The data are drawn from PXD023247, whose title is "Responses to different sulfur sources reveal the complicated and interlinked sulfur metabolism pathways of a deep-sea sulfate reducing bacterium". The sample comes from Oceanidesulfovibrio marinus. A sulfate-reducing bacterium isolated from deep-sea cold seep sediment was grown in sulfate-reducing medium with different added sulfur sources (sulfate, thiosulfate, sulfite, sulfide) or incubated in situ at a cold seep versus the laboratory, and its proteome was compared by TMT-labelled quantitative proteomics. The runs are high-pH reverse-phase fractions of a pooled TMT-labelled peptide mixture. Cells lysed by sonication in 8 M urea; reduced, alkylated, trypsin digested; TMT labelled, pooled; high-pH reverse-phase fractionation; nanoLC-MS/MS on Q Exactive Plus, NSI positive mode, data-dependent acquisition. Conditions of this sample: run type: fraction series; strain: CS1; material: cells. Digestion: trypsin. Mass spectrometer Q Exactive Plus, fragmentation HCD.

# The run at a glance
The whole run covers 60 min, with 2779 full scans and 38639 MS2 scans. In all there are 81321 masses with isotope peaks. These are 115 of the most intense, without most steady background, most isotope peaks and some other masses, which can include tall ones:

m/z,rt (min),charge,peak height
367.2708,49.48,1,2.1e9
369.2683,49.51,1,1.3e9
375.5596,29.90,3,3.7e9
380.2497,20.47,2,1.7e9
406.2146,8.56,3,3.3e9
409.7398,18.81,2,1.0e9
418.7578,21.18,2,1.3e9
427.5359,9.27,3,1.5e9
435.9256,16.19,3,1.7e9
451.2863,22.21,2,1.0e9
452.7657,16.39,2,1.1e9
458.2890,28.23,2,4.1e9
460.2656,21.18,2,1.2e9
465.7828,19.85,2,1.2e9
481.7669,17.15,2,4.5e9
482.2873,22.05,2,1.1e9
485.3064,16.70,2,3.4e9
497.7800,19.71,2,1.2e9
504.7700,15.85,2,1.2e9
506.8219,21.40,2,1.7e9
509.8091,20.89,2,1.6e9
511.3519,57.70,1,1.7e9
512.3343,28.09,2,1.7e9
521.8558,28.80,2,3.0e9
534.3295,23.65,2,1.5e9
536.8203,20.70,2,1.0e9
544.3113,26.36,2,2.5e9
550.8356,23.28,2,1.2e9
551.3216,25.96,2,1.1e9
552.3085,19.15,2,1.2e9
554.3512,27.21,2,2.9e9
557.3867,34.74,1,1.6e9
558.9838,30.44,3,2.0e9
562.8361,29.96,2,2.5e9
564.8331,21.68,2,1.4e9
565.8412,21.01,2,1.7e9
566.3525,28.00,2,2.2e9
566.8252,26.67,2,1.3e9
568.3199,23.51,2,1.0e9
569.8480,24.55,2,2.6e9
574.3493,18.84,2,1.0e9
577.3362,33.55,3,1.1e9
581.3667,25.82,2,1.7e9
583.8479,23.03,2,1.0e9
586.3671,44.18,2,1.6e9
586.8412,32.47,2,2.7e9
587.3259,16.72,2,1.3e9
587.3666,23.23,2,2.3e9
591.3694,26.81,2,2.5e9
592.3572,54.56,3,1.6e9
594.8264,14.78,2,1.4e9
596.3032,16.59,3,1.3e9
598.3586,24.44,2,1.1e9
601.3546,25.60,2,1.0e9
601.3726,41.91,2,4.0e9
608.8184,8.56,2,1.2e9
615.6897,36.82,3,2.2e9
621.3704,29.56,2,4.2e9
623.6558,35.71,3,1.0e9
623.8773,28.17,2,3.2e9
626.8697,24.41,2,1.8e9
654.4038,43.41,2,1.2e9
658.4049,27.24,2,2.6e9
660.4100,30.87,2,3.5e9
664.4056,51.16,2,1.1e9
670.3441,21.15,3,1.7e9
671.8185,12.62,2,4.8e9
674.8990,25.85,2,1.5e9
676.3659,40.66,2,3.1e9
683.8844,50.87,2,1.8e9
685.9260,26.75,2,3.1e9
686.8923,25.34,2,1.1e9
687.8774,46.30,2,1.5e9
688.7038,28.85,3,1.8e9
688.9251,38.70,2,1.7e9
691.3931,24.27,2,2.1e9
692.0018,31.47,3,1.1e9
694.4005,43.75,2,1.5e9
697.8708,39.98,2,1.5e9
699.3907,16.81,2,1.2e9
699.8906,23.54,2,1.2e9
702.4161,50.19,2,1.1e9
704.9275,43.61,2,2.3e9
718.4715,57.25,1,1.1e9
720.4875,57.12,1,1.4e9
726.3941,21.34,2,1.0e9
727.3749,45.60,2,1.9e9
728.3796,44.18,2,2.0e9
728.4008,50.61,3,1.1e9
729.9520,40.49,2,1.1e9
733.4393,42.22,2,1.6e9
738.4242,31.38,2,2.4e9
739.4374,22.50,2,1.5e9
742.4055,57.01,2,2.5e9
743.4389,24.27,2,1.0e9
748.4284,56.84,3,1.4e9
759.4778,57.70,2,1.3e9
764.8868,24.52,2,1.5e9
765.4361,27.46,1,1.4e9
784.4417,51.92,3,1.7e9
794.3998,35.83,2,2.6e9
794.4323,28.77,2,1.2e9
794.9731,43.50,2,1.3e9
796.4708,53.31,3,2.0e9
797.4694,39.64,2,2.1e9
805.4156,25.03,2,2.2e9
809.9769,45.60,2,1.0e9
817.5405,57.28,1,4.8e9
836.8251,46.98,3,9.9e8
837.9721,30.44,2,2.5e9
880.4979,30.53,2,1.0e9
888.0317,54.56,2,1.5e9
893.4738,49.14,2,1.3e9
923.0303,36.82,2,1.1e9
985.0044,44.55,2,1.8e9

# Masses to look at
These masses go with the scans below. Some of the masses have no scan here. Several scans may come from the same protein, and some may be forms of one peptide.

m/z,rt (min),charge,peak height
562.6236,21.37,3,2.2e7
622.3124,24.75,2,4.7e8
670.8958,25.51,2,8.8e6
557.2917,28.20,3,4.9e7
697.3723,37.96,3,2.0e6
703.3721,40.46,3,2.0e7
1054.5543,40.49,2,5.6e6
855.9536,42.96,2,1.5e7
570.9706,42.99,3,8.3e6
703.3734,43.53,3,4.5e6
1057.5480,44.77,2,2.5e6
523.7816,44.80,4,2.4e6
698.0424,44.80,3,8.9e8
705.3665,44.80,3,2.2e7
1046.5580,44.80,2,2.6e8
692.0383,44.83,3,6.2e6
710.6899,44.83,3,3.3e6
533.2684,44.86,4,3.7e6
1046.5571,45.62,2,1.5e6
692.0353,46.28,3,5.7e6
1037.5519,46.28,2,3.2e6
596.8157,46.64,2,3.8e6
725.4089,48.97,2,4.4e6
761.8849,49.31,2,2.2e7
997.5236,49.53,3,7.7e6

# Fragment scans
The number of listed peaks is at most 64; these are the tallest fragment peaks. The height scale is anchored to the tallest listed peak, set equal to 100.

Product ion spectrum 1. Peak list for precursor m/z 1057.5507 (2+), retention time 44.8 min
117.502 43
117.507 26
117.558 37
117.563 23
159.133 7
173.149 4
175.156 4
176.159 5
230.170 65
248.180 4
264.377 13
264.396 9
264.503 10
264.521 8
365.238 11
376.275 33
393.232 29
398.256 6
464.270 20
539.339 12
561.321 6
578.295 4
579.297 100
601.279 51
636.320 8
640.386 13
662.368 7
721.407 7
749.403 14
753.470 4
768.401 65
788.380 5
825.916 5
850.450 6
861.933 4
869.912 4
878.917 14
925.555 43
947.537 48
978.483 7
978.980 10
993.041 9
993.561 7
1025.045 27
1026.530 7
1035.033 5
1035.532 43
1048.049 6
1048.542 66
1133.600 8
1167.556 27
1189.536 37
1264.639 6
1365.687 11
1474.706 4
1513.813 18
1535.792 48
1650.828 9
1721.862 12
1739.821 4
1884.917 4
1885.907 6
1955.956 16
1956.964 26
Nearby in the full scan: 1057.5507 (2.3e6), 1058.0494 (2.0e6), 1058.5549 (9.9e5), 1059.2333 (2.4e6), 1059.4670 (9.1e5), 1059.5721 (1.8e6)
Interpreted peaks: 376.275: y1, 539.339: y2, 640.386: y3, 753.470: y4, 925.555: y6, 1133.600: y8, 1264.639: y9, 1365.687: y10, 1535.792: y12, 768.401: y12^2, 1650.828: y13, 825.916: y13^2, 1721.862: y14, 393.232: b1, 464.270: b2, 579.297: b3, 636.320: b4, 749.403: b5, 850.450: b6, 1189.536: b9, 1474.706: b12, 365.238: a1, 721.407: a5, 1048.542: precursor-H2O^2, 230.170: intact tag
Candidate peptides:
1. (tmt)-YADGLTMADTAITYK(tmt) and a sodium ion in place of a proton (+21.982 Da), position not fixed by the fragments 90%
Protein: Glutamine synthetase (DQK91_03950, A0A6P1ZJN8)

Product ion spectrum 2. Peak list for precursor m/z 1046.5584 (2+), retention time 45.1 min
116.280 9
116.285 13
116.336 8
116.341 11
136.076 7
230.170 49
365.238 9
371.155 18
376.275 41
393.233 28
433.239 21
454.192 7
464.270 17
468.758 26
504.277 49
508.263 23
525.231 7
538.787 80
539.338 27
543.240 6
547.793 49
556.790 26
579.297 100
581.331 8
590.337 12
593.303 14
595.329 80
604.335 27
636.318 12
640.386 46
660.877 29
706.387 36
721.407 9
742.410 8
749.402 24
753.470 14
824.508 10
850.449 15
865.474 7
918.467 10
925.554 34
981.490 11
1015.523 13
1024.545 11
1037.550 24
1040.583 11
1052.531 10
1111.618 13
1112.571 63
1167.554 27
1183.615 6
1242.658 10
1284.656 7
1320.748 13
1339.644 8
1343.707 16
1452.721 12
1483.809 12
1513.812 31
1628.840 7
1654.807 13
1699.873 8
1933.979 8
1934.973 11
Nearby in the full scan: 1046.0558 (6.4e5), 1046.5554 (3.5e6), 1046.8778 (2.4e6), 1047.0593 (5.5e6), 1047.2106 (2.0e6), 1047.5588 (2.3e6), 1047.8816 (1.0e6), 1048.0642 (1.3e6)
Relative to scan 1, this peptide measures about 21.98 Da lighter. Shared peaks include scan 1's b4, b5, b6, y1, y2, y3, y4 and y6. Shifted by that mass: that scan's b9 to 1167.554, b12 to 1452.721, y8 to 1111.618, y9 to 1242.658, y10 to 1343.707.
Interpreted peaks: 376.275: y1, 539.338: y2, 640.386: y3, 753.470: y4, 824.508: y5, 925.554: y6, 1040.583: y7, 1111.618: y8, 1242.658: y9, 1343.707: y10, 1513.812: y12, 1628.840: y13, 1699.873: y14, 393.233: b1, 464.270: b2, 579.297: b3, 636.318: b4, 749.402: b5, 850.449: b6, 981.490: b7, 1052.531: b8, 1167.554: b9, 1339.644: b11, 1452.721: b12, 365.238: a1, 721.407: a5, 1037.550: precursor-H2O^2, 136.076: imm(Y), 230.170: intact tag
Candidate peptides:
1. (tmt)-YADGLTMADTAITYK(tmt) 99%
Protein: Glutamine synthetase (DQK91_03950, A0A6P1ZJN8)

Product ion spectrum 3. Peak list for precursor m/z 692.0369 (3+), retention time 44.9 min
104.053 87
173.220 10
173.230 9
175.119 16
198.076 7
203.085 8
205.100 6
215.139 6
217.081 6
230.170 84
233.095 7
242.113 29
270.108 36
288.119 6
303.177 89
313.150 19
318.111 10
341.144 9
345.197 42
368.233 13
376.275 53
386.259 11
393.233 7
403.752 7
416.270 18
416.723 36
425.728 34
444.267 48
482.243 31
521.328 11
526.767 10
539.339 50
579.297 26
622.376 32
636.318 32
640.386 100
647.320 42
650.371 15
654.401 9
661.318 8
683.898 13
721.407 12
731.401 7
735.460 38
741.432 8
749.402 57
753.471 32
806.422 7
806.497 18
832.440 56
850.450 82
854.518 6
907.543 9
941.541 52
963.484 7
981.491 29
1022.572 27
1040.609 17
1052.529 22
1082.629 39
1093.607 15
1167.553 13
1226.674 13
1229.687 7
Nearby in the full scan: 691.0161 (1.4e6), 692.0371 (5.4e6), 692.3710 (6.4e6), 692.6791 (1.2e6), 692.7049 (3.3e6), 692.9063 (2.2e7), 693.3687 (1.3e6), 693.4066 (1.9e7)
Interpreted peaks: none made
Candidate peptides: no peptide assigned

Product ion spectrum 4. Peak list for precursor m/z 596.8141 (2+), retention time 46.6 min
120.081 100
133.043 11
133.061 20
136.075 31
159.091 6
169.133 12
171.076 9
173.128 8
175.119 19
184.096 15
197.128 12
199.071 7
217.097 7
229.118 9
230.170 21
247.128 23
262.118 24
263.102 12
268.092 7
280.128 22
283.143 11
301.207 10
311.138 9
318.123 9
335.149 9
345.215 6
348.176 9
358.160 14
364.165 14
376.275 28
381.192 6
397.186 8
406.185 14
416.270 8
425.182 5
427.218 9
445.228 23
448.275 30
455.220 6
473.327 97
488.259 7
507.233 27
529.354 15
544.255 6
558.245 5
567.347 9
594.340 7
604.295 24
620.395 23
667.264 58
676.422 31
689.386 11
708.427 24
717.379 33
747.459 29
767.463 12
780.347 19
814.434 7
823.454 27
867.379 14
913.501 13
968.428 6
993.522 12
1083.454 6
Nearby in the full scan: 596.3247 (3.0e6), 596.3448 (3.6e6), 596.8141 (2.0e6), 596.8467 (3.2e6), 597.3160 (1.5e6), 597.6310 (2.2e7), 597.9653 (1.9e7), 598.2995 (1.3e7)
Interpreted peaks: 133.061: y1, 280.128: y2, 604.295: b3, 717.379: b4, 814.434: b5, 913.501: b6, 262.118: y2-H2O, 263.102: y2-NH3, 689.386: a4, 120.081: imm(F), 230.170: intact tag
Candidate peptides:
1. (tmt)-MENIPVFN 75%
Protein: Glutamine synthetase (DQK91_03950, A0A6P1ZJN8), if the peptide is right

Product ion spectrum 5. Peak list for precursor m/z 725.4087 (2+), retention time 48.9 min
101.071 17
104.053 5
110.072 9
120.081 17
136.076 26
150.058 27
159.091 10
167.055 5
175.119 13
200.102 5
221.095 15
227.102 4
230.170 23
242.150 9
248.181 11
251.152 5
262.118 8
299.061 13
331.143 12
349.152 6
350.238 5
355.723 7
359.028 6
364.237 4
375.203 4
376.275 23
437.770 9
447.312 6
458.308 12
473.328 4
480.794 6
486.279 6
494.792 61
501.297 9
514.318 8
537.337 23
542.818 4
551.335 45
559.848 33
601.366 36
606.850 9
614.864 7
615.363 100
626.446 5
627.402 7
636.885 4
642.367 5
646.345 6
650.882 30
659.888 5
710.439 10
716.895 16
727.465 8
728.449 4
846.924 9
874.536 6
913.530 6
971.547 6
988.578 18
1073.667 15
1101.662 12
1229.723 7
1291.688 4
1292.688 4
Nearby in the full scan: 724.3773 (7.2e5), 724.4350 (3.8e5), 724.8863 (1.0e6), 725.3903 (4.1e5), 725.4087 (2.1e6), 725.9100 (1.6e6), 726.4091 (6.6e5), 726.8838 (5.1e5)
Interpreted peaks: 150.058: y1, 221.095: y2, 349.152: y3, 501.297: b2, 727.465: b4, 874.536: b5, 437.770: b5^2, 988.578: b6, 494.792: b6^2, 1101.662: b7, 551.335: b7^2, 1229.723: b8, 615.363: b8^2, 650.882: b9^2, 331.143: y3-H2O, 710.439: b4-NH3, 971.547: b6-NH3, 486.279: b6-NH3^2, 542.818: b7-NH3^2, 606.850: b8-NH3^2, 642.367: b9-NH3^2, 1073.667: a7, 716.895: precursor-NH3^2, 200.102: internal QA, 242.150: internal LQ, 262.118: internal FN, 375.203: internal IFN, 101.071: imm(Q), 104.053: imm(M), 120.081: imm(F), 230.170: intact tag
Candidate peptides:
1. (tmt)-RDIIFNLQAM 99%
Protein: Glutamine synthetase (DQK91_03950, A0A6P1ZJN8)

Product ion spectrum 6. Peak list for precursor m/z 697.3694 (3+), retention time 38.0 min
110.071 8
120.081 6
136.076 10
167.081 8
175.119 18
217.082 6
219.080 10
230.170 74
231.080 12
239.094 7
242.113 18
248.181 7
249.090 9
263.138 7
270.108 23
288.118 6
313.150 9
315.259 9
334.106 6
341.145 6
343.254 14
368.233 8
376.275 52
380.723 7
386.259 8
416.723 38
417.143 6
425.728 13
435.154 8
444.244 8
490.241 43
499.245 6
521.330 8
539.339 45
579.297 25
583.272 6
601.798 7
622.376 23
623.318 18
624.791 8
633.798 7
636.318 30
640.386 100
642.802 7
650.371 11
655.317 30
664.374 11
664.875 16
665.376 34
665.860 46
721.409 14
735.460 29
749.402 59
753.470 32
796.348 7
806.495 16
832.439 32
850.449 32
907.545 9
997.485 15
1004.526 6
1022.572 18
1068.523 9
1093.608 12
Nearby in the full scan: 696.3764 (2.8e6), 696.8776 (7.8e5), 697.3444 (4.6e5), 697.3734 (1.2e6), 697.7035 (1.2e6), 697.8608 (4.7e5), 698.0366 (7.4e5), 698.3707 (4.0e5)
Interpreted peaks: none made
Candidate peptides: unidentified

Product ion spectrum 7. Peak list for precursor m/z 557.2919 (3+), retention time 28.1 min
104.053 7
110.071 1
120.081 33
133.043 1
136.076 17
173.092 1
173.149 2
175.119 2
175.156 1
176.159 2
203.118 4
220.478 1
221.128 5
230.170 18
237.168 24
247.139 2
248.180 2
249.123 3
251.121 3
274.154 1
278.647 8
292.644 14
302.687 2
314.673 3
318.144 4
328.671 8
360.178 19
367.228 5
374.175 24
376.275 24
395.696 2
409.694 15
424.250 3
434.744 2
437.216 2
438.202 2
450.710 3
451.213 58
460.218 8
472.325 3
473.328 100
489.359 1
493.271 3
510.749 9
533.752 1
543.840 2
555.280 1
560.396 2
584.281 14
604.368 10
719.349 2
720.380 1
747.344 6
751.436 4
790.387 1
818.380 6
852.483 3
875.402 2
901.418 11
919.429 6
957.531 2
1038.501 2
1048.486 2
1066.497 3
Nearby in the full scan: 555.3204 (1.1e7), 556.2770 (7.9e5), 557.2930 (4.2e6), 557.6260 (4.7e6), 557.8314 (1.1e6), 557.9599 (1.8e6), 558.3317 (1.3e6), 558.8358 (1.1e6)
Interpreted peaks: 376.275: y1, 473.328: y2, 237.168: y2^2, 604.368: y3, 302.687: y3^2, 751.436: y4, 852.483: y5, 367.228: b1, 424.250: b2, 584.281: b3, 292.644: b3^2, 747.344: b4, 374.175: b4^2, 818.380: b5, 409.694: b5^2, 919.429: b6, 460.218: b6^2, 1066.497: b7, 533.752: b7^2, 901.418: b6-H2O, 451.213: b6-H2O^2, 1048.486: b7-H2O, 719.349: a4, 790.387: a5, 1038.501: a7, 173.092: internal AT, 221.128: internal TF-CO, 249.123: internal TF, 104.053: imm(M), 110.071: imm(H), 120.081: imm(F), 133.043: imm(C(cam)), 136.076: imm(Y), 230.170: intact tag
Candidate peptides:
1. (tmt)-HGC(cam)YATFMPK(tmt) 99%
Protein: Glutamine synthetase (DQK91_03950, A0A6P1ZJN8)

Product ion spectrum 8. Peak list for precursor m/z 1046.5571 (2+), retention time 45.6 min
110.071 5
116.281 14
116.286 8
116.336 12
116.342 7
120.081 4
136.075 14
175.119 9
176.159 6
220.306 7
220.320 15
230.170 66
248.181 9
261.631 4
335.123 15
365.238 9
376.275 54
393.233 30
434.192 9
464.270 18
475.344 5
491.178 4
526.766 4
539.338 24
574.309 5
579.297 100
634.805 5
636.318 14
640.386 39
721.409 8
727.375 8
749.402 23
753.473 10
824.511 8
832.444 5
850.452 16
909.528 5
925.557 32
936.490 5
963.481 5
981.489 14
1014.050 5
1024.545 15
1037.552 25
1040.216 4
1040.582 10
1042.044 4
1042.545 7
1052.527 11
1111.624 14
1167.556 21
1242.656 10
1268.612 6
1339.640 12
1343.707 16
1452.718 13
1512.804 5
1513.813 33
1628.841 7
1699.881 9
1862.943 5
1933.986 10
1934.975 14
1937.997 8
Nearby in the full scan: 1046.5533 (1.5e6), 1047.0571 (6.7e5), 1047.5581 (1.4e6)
Same precursor as scan 2. Shared peaks include that scan's y6, y7, y8, y9, y10, y12, y13 and y14.
Interpreted peaks: 376.275: y1, 539.338: y2, 640.386: y3, 753.473: y4, 824.511: y5, 925.557: y6, 1040.582: y7, 1111.624: y8, 1242.656: y9, 1343.707: y10, 1513.813: y12, 1628.841: y13, 1699.881: y14, 393.233: b1, 464.270: b2, 579.297: b3, 636.318: b4, 749.402: b5, 850.452: b6, 981.489: b7, 1052.527: b8, 1167.556: b9, 1268.612: b10, 1339.640: b11, 1452.718: b12, 832.444: b6-H2O, 963.481: b7-H2O, 365.238: a1, 721.409: a5, 1037.552: precursor-H2O^2, 136.075: imm(Y), 230.170: intact tag
Candidate peptides:
1. (tmt)-YADGLTMADTAITYK(tmt) 99%
Protein: Glutamine synthetase (DQK91_03950, A0A6P1ZJN8)

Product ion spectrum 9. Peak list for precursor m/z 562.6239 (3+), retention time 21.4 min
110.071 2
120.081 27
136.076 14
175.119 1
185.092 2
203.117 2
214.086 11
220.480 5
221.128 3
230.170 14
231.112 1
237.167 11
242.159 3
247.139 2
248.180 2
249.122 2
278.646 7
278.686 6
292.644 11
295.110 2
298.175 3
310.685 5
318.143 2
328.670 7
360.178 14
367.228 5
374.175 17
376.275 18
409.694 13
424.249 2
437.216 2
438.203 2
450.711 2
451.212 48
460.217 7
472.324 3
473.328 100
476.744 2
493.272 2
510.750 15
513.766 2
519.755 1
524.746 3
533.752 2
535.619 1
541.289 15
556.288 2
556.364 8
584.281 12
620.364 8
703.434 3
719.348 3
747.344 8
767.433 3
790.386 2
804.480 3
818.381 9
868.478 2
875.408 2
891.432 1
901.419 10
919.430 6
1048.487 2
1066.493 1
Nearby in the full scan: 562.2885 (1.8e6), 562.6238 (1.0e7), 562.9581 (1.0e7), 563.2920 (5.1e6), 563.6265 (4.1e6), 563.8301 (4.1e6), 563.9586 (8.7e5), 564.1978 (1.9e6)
Against scan 7, the neutral mass is about 16.00 Da heavier. Recurring here: that scan's b5^2, b6, b6^2, b7, b7^2, y1, y2 and y2^2. Shifted by that mass, divided by the ion's charge: that scan's y3 to 620.364, y3^2 to 310.685, y4 to 767.433, y5 to 868.478.
Interpreted peaks: 376.275: y1, 473.328: y2, 237.167: y2^2, 620.364: y3, 310.685: y3^2, 767.433: y4, 868.478: y5, 367.228: b1, 424.249: b2, 584.281: b3, 292.644: b3^2, 747.344: b4, 374.175: b4^2, 818.381: b5, 409.694: b5^2, 919.430: b6, 460.217: b6^2, 1066.493: b7, 533.752: b7^2, 556.364: y3-CH4SO, 278.686: y3-CH4SO^2, 703.434: y4-CH4SO, 804.480: y5-CH4SO, 901.419: b6-H2O, 451.212: b6-H2O^2, 1048.487: b7-H2O, 524.746: b7-H2O^2, 556.288: a3, 719.348: a4, 790.386: a5, 891.432: a6, 541.289: precursor-CH4SO^3, 221.128: internal TF-CO, 231.112: internal TF-H2O, 249.122: internal TF, 295.110: internal FM(ox), 110.071: imm(H), 120.081: imm(F), 136.076: imm(Y), 230.170: intact tag
Candidate peptides:
1. (tmt)-HGC(cam)YATFM(ox)PK(tmt) 99%
Protein: Glutamine synthetase (DQK91_03950, A0A6P1ZJN8)

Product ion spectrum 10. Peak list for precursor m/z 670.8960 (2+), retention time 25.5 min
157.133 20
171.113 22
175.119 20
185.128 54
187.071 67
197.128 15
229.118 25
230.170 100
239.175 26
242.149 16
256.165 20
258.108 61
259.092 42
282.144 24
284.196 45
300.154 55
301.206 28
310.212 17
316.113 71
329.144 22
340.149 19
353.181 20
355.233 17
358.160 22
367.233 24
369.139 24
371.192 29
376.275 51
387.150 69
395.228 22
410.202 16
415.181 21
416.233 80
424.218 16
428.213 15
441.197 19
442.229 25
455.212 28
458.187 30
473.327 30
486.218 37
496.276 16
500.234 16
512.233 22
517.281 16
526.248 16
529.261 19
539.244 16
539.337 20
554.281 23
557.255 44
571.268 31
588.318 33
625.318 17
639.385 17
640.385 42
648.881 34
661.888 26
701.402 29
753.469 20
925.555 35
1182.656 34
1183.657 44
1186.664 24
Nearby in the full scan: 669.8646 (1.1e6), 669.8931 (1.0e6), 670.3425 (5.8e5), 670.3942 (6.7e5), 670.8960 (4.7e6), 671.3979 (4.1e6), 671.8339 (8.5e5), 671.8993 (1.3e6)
Relative to scan 8, this peptide measures about 751.32 Da lighter. Shared peaks include scan 8's y1, y2, y3, y4 and y6. Shifted by that mass: that scan's b8 to 301.206 (b1 here), b9 to 416.233 (b2 here), b10 to 517.281 (b3 here), b11 to 588.318 (b4 here), b12 to 701.402 (b5 here).
Interpreted peaks: 376.275: y1, 539.337: y2, 640.385: y3, 753.469: y4, 925.555: y6, 301.206: b1, 416.233: b2, 517.281: b3, 588.318: b4, 701.402: b5, 661.888: precursor-H2O^2, 230.170: intact tag
Candidate peptides:
1. (tmt)-ADTAITYK(tmt) 99%
Protein: Glutamine synthetase (DQK91_03950, A0A6P1ZJN8)

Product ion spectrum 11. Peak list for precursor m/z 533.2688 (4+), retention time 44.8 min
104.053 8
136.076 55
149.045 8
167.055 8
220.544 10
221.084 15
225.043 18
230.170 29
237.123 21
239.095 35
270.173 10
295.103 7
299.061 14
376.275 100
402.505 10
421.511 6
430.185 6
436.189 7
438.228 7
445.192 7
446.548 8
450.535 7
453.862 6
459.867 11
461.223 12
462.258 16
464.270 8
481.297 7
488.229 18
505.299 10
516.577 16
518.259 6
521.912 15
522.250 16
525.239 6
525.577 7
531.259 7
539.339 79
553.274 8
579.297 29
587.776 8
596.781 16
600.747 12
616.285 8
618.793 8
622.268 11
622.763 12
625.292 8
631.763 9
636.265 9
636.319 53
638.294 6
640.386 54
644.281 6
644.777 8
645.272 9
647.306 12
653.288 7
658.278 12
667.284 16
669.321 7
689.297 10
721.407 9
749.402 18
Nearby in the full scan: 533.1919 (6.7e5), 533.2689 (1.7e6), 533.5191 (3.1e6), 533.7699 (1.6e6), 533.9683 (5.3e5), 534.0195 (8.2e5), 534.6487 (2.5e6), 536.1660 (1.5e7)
Against scan 2, the neutral mass is about 37.94 Da heavier. Recurring here: that scan's b2, b3, b4, b5, y1, y2 and y3.
Interpreted peaks: 376.275: y1, 539.339: y2, 270.173: y2^2, 640.386: y3, 464.270: b2, 579.297: b3, 636.319: b4, 749.402: b5, 531.259: y7-NH3^2, 721.407: a5, 104.053: imm(M), 136.076: imm(Y), 230.170: intact tag
Candidate peptides:
1. (tmt)-YADGLTMADTAITYK(tmt) with a calcium ion in place of two protons (+37.947 Da) (unlocalised) 90%
Protein: Glutamine synthetase (DQK91_03950, A0A6P1ZJN8)

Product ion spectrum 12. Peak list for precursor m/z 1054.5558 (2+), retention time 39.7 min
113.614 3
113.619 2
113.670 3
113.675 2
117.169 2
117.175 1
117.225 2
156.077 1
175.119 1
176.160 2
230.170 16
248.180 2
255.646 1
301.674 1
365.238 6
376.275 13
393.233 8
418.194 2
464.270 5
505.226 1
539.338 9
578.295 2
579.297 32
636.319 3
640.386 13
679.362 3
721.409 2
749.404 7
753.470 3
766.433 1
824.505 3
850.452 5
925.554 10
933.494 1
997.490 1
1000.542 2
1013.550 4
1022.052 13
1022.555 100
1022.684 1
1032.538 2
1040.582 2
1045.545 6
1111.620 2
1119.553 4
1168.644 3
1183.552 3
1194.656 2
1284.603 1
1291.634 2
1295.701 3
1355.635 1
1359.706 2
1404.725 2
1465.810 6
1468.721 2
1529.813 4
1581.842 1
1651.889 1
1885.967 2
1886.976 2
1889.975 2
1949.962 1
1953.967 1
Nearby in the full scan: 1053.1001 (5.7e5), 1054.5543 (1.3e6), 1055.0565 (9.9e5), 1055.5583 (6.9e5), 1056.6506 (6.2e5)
Relative to scan 2, this peptide measures about 15.99 Da heavier. Recurring here: that scan's y1, y2, y3, y4, y5, y6, y7 and y8. Shifted by that mass: scan 2's b7 to 997.490, b9 to 1183.552, b11 to 1355.635, b12 to 1468.721, y10 to 1359.706.
Interpreted peaks: 376.275: y1, 539.338: y2, 640.386: y3, 753.470: y4, 824.505: y5, 925.554: y6, 1040.582: y7, 1111.620: y8, 1359.706: y10, 1529.813: y12, 393.233: b1, 464.270: b2, 579.297: b3, 636.319: b4, 749.404: b5, 850.452: b6, 997.490: b7, 1183.552: b9, 1284.603: b10, 1355.635: b11, 1468.721: b12, 1194.656: y9-CH4SO, 1295.701: y10-CH4SO, 1465.810: y12-CH4SO, 933.494: b7-CH4SO, 1119.553: b9-CH4SO, 1291.634: b11-CH4SO, 1404.725: b12-CH4SO, 365.238: a1, 721.409: a5, 1022.555: precursor-CH4SO^2, 1045.545: precursor-H2O^2, 230.170: intact tag
Candidate peptides:
1. (tmt)-YADGLTM(ox)ADTAITYK(tmt) 99%
Protein: Glutamine synthetase (DQK91_03950, A0A6P1ZJN8)

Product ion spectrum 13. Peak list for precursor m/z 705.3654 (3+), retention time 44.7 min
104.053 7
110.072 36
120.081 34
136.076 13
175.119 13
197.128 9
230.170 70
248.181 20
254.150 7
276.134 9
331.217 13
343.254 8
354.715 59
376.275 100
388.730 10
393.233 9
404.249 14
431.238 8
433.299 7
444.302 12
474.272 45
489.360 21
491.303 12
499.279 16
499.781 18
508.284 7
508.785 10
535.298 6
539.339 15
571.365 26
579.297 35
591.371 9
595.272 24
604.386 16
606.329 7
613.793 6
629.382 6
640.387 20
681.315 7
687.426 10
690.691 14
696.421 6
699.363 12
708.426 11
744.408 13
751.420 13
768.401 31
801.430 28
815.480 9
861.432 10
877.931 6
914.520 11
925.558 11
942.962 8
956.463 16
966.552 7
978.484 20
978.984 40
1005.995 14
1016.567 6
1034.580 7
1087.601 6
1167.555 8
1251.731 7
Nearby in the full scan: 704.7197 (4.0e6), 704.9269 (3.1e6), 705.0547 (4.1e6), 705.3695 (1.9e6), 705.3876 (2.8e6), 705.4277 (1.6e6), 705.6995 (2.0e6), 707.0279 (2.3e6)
Interpreted peaks: 376.275: y1, 539.339: y2, 640.387: y3, 925.558: y6, 768.401: y12^2, 861.432: y14^2, 393.233: b1, 579.297: b3, 699.363: precursor-H2O^3, 104.053: imm(M), 136.076: imm(Y), 230.170: intact tag
Candidate peptides:
1. (tmt)-YADGLTMADTAITYK(tmt), carrying a sodium ion in place of a proton (+21.982 Da) at an undetermined site 40%
Protein: Glutamine synthetase (DQK91_03950, A0A6P1ZJN8), if the peptide is right

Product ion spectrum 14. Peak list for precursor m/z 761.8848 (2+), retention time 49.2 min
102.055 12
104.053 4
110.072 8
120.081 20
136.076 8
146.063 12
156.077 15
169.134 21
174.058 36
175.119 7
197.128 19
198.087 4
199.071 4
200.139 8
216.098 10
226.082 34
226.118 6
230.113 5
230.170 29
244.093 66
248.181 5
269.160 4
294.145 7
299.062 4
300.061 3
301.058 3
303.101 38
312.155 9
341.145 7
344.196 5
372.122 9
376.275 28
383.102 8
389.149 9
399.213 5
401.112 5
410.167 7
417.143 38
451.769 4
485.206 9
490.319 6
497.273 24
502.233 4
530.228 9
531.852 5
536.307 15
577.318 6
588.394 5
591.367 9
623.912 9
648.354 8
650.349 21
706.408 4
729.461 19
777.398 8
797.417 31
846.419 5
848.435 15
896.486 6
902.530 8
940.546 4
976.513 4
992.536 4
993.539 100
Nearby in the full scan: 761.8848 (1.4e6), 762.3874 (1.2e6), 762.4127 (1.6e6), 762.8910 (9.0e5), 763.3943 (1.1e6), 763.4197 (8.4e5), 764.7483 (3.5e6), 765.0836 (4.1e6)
Interpreted peaks: 376.275: y1, 536.307: y2, 650.349: y3, 797.417: y4, 896.486: y5, 993.539: y6, 497.273: y6^2, 174.058: b1, 303.101: b2, 417.143: b3, 530.228: b4, 976.513: y6-NH3, 146.063: a1, 389.149: a3, 502.233: a4, 169.134: internal PV-CO, 197.128: internal PV, 216.098: internal EN-CO, 226.082: internal EN-H2O, 244.093: internal EN, 344.196: internal PVF, 102.055: imm(E), 104.053: imm(M), 120.081: imm(F), 230.170: intact tag
Candidate peptides:
1. (ac)-MENIPVFNC(cam)K(tmt) 99%
Protein: Glutamine synthetase (DQK91_03950, A0A6P1ZJN8)

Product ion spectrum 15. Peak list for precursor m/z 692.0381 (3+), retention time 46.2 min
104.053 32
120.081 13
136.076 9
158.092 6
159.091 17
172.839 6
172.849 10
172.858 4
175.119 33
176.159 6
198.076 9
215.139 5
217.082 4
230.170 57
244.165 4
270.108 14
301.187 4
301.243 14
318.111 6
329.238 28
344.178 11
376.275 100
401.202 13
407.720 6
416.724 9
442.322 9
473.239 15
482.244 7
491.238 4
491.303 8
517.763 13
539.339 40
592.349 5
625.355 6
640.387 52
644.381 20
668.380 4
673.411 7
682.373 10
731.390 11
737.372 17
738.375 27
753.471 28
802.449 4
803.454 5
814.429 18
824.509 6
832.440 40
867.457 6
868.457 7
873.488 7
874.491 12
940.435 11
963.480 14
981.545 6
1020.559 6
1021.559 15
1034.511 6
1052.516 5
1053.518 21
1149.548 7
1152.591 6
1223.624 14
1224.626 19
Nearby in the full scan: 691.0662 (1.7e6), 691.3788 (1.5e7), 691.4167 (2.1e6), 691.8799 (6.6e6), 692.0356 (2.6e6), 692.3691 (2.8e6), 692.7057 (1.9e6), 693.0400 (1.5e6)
Interpreted peaks: none made
Candidate peptides: unknown

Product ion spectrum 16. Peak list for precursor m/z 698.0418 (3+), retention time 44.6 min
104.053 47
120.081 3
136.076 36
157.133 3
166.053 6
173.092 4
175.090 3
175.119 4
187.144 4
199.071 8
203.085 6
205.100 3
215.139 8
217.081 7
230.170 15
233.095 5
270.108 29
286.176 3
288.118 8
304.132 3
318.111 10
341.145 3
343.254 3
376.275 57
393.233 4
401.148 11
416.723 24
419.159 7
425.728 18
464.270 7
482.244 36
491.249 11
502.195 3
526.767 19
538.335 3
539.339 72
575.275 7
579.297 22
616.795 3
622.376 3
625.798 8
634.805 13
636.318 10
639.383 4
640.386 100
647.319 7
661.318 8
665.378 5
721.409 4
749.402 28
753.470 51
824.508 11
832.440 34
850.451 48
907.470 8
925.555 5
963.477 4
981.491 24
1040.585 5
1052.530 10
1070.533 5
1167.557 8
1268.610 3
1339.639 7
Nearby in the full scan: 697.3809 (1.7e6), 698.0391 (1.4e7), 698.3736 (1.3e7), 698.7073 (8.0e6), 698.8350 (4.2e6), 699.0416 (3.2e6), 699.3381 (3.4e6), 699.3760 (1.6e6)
The same neutral mass as scan 2, in a different charge state. Shared peaks include scan 2's b11, y1, y2, y3, y4, y5, y6 and y7.
Interpreted peaks: 376.275: y1, 539.339: y2, 640.386: y3, 753.470: y4, 824.508: y5, 925.555: y6, 1040.585: y7, 393.233: b1, 464.270: b2, 579.297: b3, 636.318: b4, 749.402: b5, 850.451: b6, 981.491: b7, 1052.530: b8, 1167.557: b9, 1268.610: b10, 1339.639: b11, 622.376: y3-H2O, 832.440: b6-H2O, 963.477: b7-H2O, 721.409: a5, 173.092: internal TA, 175.090: internal MA-CO, 187.144: internal LT-CO, 199.071: internal DT-H2O, 203.085: internal MA, 205.100: internal TM-CO, 215.139: internal LT, 217.081: internal DT, 233.095: internal TM, 270.108: internal ADT-H2O, 286.176: internal TAI, 288.118: internal ADT, 304.132: internal TMA, 318.111: internal MAD, 419.159: internal TMAD, 104.053: imm(M), 136.076: imm(Y), 230.170: intact tag
Candidate peptides:
1. (tmt)-YADGLTMADTAITYK(tmt) 99%
Protein: Glutamine synthetase (DQK91_03950, A0A6P1ZJN8)

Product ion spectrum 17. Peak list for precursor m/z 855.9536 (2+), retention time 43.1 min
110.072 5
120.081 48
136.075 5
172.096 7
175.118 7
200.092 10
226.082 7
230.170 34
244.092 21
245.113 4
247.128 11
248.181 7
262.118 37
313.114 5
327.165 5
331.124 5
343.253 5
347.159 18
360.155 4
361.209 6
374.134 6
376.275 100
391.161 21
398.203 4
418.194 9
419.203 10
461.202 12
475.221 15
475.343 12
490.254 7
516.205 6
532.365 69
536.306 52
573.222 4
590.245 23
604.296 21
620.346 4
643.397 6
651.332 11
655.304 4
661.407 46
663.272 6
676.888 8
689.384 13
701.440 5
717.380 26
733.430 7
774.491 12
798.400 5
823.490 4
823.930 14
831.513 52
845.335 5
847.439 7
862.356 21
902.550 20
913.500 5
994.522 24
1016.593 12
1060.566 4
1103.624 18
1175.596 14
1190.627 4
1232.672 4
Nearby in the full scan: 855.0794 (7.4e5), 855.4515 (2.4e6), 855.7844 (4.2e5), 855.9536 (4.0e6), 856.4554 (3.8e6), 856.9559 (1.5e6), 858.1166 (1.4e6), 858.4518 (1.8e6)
Interpreted peaks: 376.275: y1, 536.306: y2, 651.332: y3, 798.400: y4, 994.522: y6, 361.209: b1, 490.254: b2, 604.296: b3, 717.380: b4, 913.500: b6, 1060.566: b7, 1175.596: b8, 689.384: a4, 847.439: precursor-NH3^2, 120.081: imm(F), 230.170: intact tag
Candidate peptides:
1. (tmt)-MENIPVFN(deam)C(cam)K(tmt) 99%
Protein: Glutamine synthetase (DQK91_03950, A0A6P1ZJN8)

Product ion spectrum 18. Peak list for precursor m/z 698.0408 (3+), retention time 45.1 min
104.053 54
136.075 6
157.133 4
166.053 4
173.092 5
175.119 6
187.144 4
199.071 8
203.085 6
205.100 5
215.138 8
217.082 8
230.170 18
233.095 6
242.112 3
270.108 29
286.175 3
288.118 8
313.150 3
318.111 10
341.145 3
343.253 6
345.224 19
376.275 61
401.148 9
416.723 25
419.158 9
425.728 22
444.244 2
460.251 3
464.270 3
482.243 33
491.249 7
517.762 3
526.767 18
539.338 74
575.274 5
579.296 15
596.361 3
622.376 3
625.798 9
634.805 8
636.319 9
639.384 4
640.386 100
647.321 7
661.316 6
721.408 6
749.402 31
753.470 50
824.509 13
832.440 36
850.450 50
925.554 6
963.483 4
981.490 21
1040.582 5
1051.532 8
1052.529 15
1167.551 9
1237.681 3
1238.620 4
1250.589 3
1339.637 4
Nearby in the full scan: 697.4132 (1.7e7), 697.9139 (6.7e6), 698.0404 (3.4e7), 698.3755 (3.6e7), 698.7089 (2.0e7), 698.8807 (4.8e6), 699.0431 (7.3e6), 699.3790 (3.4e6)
The same neutral mass as scan 8, at another charge. Shared peaks include that scan's b11, y1, y2, y3, y4, y5, y6 and y7.
Interpreted peaks: 376.275: y1, 539.338: y2, 640.386: y3, 753.470: y4, 824.509: y5, 925.554: y6, 1040.582: y7, 464.270: b2, 579.296: b3, 636.319: b4, 749.402: b5, 850.450: b6, 981.490: b7, 1052.529: b8, 1167.551: b9, 1339.637: b11, 622.376: y3-H2O, 832.440: b6-H2O, 963.483: b7-H2O, 1250.589: b10-H2O, 721.408: a5, 173.092: internal TA, 187.144: internal LT-CO, 199.071: internal DT-H2O, 203.085: internal MA, 205.100: internal TM-CO, 215.138: internal LT, 217.082: internal DT, 233.095: internal TM, 270.108: internal ADT-H2O, 286.175: internal TAI, 288.118: internal ADT, 318.111: internal MAD, 419.158: internal TMAD, 104.053: imm(M), 136.075: imm(Y), 230.170: intact tag
Candidate peptides:
1. (tmt)-YADGLTMADTAITYK(tmt) 99%
Protein: Glutamine synthetase (DQK91_03950, A0A6P1ZJN8)

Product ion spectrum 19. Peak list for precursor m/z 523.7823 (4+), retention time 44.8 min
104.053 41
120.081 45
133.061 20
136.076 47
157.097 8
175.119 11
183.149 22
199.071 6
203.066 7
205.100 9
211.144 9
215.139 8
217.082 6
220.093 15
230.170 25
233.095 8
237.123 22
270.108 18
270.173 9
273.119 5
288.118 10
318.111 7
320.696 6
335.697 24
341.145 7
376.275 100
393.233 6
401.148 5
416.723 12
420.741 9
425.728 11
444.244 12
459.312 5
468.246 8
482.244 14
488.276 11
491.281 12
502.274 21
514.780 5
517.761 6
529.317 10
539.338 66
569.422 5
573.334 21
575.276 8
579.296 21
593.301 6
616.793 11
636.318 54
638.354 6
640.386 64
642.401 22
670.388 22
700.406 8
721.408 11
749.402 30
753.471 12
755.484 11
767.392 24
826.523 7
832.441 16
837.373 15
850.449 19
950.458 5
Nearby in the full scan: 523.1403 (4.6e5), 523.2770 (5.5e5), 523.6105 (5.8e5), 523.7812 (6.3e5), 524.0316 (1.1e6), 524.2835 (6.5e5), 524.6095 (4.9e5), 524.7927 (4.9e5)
The same neutral mass as scan 8, at another charge. Recurring here: scan 8's b3, b4, b5, b6, y1, y2, y3 and y4.
Interpreted peaks: 376.275: y1, 539.338: y2, 270.173: y2^2, 640.386: y3, 320.696: y3^2, 753.471: y4, 393.233: b1, 579.296: b3, 636.318: b4, 749.402: b5, 850.449: b6, 832.441: b6-H2O, 721.408: a5, 199.071: internal DT-H2O, 205.100: internal TM-CO, 215.139: internal LT, 217.082: internal DT, 233.095: internal TM, 270.108: internal ADT-H2O, 288.118: internal ADT, 318.111: internal MAD, 104.053: imm(M), 136.076: imm(Y), 230.170: intact tag
Candidate peptides:
1. (tmt)-YADGLTMADTAITYK(tmt) 99%
Protein: Glutamine synthetase (DQK91_03950, A0A6P1ZJN8)

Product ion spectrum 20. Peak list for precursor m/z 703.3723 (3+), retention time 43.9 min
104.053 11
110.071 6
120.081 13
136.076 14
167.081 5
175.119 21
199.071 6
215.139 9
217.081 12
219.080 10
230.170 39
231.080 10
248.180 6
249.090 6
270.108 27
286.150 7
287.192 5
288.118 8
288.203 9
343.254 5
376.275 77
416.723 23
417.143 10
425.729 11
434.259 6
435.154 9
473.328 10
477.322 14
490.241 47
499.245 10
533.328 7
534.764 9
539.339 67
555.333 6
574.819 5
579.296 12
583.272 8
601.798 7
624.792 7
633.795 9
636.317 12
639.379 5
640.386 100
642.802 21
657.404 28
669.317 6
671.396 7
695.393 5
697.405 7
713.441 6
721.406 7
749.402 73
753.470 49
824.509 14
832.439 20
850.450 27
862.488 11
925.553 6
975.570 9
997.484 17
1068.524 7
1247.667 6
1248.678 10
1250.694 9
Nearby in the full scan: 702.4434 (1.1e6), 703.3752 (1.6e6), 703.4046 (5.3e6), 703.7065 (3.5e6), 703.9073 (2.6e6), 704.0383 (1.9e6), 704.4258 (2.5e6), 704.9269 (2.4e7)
Same neutral mass as scan 12, in a different charge state, but 4 min later. Recurring here: that scan's b6, b7, y1, y2, y3, y4, y5 and y6.
Interpreted peaks: 376.275: y1, 539.339: y2, 640.386: y3, 753.470: y4, 824.509: y5, 925.553: y6, 579.296: b3, 636.317: b4, 749.402: b5, 850.450: b6, 997.484: b7, 1068.524: b8, 832.439: b6-H2O, 721.406: a5, 199.071: internal DT-H2O, 215.139: internal LT, 217.081: internal DT, 219.080: internal M(ox)A, 231.080: internal TM(ox)-H2O, 249.090: internal TM(ox), 270.108: internal ADT-H2O, 288.118: internal ADT, 435.154: internal TM(ox)AD, 104.053: imm(M), 136.076: imm(Y), 230.170: intact tag
Candidate peptides:
1. (tmt)-YADGLTM(ox)ADTAITYK(tmt) 99%
Protein: Glutamine synthetase (DQK91_03950, A0A6P1ZJN8)
Probable co-eluting peptide: (tmt)-GFVTDILQQR/2 at m/z 703.41, with 175.119: y1, 434.259: b2, 533.328: b3, 657.404: y5, 862.488: b6, 975.570: b7

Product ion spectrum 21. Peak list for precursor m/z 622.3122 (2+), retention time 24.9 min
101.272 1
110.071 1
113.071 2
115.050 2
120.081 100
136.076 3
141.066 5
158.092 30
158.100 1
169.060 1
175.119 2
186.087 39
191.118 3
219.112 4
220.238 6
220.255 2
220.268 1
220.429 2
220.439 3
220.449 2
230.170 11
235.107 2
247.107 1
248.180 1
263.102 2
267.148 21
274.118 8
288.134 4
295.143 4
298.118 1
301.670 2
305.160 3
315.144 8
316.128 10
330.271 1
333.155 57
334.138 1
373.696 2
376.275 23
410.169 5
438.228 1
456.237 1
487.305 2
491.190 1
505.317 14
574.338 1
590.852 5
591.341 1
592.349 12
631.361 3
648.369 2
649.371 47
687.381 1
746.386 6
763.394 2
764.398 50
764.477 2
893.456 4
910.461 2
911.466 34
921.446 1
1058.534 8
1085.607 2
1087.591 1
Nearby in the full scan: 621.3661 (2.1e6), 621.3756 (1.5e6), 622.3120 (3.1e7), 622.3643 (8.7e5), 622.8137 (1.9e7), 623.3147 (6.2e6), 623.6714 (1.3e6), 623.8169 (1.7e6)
Interpreted peaks: 376.275: y1, 505.317: y2, 592.349: y3, 649.371: y4, 764.398: y5, 911.466: y6, 456.237: y6^2, 1058.534: y7, 186.087: b2, 333.155: b3, 487.305: y2-H2O, 574.338: y3-H2O, 631.361: y4-H2O, 746.386: y5-H2O, 373.696: y5-H2O^2, 893.456: y6-H2O, 169.060: b2-NH3, 315.144: b3-H2O, 316.128: b3-NH3, 158.092: a2, 305.160: a3, 191.118: internal AF-CO, 219.112: internal AF, 235.107: internal FD-CO, 263.102: internal FD, 267.148: internal FF-CO, 295.143: internal FF, 410.169: internal FFD, 120.081: imm(F), 230.170: intact tag
Candidate peptides:
1. NAFFDGSEK(tmt) 99%
Protein: Glutamine synthetase (DQK91_03950, A0A6P1ZJN8)

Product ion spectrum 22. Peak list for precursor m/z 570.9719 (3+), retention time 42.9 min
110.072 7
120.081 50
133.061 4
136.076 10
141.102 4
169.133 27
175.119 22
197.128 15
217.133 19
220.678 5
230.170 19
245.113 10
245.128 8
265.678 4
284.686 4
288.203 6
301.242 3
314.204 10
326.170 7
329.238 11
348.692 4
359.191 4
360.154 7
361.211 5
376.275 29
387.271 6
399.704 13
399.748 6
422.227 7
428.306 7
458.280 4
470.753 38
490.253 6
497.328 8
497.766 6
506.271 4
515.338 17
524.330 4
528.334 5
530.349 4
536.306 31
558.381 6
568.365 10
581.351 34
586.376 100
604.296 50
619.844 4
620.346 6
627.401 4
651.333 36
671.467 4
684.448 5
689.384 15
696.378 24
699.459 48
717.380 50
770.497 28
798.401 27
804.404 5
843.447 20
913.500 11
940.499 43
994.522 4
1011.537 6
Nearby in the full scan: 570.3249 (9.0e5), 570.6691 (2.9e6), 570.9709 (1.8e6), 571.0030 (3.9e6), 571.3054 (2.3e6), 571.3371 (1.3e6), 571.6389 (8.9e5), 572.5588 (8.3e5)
Same neutral mass as scan 17, at another charge and at about the same time. Shared peaks include that scan's b3, b4, b6, y1, y2, y3, y4 and y6.
Interpreted peaks: 376.275: y1, 536.306: y2, 651.333: y3, 326.170: y3^2, 798.401: y4, 399.704: y4^2, 994.522: y6, 497.766: y6^2, 361.211: b1, 490.253: b2, 604.296: b3, 717.380: b4, 913.500: b6, 689.384: a4, 120.081: imm(F), 230.170: intact tag
Candidate peptides:
1. (tmt)-MENIPVFN(deam)C(cam)K(tmt) 99%
Protein: Glutamine synthetase (DQK91_03950, A0A6P1ZJN8)

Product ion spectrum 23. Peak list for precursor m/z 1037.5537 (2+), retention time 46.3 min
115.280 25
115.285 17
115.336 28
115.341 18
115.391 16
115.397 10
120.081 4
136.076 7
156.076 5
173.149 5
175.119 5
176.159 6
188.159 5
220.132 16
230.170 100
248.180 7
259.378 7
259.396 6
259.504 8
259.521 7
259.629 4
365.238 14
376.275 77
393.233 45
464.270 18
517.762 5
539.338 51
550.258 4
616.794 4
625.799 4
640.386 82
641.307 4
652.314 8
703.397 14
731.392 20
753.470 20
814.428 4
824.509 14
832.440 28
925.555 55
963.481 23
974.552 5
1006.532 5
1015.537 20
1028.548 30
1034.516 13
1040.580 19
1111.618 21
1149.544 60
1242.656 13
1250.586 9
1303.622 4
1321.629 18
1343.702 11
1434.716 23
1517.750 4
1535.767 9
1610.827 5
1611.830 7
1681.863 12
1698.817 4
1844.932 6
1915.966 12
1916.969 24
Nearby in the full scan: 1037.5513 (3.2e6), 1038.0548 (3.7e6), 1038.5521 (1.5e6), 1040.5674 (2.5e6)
Against scan 8, the neutral mass is about 18.01 Da lighter. Recurring here: scan 8's y3, y4, y5, y6, y7, y8, y9 and y10. Shifted by that mass: that scan's b5 to 731.392, b6 to 832.440, b7 to 963.481, b8 to 1034.516, b9 to 1149.544.
Interpreted peaks: 376.275: y1, 539.338: y2, 640.386: y3, 753.470: y4, 824.509: y5, 925.555: y6, 1040.580: y7, 1111.618: y8, 1242.656: y9, 1343.702: y10, 1610.827: y13, 1681.863: y14, 393.233: b1, 464.270: b2, 731.392: b5, 832.440: b6, 963.481: b7, 1034.516: b8, 1149.544: b9, 1250.586: b10, 1321.629: b11, 1434.716: b12, 1535.767: b13, 1698.817: b14, 814.428: b6-H2O, 1303.622: b11-H2O, 1517.750: b13-H2O, 365.238: a1, 703.397: a5, 1028.548: precursor-H2O^2, 136.076: imm(Y), 230.170: intact tag, 1611.830: y13 iso1
Candidate peptides:
1. (tmt)-YAD(-h2o)GLTMADTAITYK(tmt) 85%
Protein: Glutamine synthetase (DQK91_03950, A0A6P1ZJN8)

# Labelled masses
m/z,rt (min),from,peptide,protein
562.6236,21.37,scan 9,(tmt)-HGC(cam)YATFM(ox)PK(tmt),Glutamine synthetase (A0A6P1ZJN8)
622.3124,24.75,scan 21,NAFFDGSEK(tmt),Glutamine synthetase (A0A6P1ZJN8)
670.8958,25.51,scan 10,(tmt)-ADTAITYK(tmt),Glutamine synthetase (A0A6P1ZJN8)
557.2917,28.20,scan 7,(tmt)-HGC(cam)YATFMPK(tmt),Glutamine synthetase (A0A6P1ZJN8)
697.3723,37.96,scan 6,unknown,-
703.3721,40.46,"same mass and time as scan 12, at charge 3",(tmt)-YADGLTM(ox)ADTAITYK(tmt),Glutamine synthetase (A0A6P1ZJN8)
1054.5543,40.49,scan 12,(tmt)-YADGLTM(ox)ADTAITYK(tmt),Glutamine synthetase (A0A6P1ZJN8)
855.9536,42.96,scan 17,(tmt)-MENIPVFN(deam)C(cam)K(tmt),Glutamine synthetase (A0A6P1ZJN8)
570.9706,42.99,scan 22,(tmt)-MENIPVFN(deam)C(cam)K(tmt),Glutamine synthetase (A0A6P1ZJN8)
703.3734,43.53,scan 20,(tmt)-YADGLTM(ox)ADTAITYK(tmt),Glutamine synthetase (A0A6P1ZJN8)
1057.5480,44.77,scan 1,"(tmt)-YADGLTMADTAITYK(tmt), carrying a sodium ion in place of a proton (+21.982 Da) at an undetermined site",Glutamine synthetase (A0A6P1ZJN8)
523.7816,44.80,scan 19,(tmt)-YADGLTMADTAITYK(tmt),Glutamine synthetase (A0A6P1ZJN8)
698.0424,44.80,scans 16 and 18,(tmt)-YADGLTMADTAITYK(tmt),Glutamine synthetase (A0A6P1ZJN8)
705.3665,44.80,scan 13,(tmt)-YADGLTMADTAITYK(tmt) + a sodium ion in place of a proton (+21.982 Da) (site open) (only a guess),"Glutamine synthetase (A0A6P1ZJN8), if the peptide is right"
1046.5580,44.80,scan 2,(tmt)-YADGLTMADTAITYK(tmt),Glutamine synthetase (A0A6P1ZJN8)
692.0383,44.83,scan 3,unknown,-
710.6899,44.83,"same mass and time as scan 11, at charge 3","(tmt)-YADGLTMADTAITYK(tmt) plus a calcium ion in place of two protons (+37.947 Da), site not determined",Glutamine synthetase (A0A6P1ZJN8)
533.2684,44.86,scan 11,(tmt)-YADGLTMADTAITYK(tmt) with a calcium ion in place of two protons (+37.947 Da) (unlocalised),Glutamine synthetase (A0A6P1ZJN8)
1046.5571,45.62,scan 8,(tmt)-YADGLTMADTAITYK(tmt),Glutamine synthetase (A0A6P1ZJN8)
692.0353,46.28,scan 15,unknown,-
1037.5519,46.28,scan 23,(tmt)-YAD(-h2o)GLTMADTAITYK(tmt),Glutamine synthetase (A0A6P1ZJN8)
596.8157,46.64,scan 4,(tmt)-MENIPVFN (uncertain),"Glutamine synthetase (A0A6P1ZJN8), if the peptide is right"
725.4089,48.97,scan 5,(tmt)-RDIIFNLQAM,Glutamine synthetase (A0A6P1ZJN8)
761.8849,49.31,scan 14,(ac)-MENIPVFNC(cam)K(tmt),Glutamine synthetase (A0A6P1ZJN8)
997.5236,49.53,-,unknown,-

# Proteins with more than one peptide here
- Scans 1, 2, 5, 7, 8, 9, 10, 11, 12, 14, 16, 17, 18, 19, 20, 21, 22 and 23: 6 peptides of Glutamine synthetase (DQK91_03950, A0A6P1ZJN8). These scans cover residues 1-10, 171-180, 202-216, 226-235 and 257-265 of its 448 residues. Scans 4 and 13 may belong here too.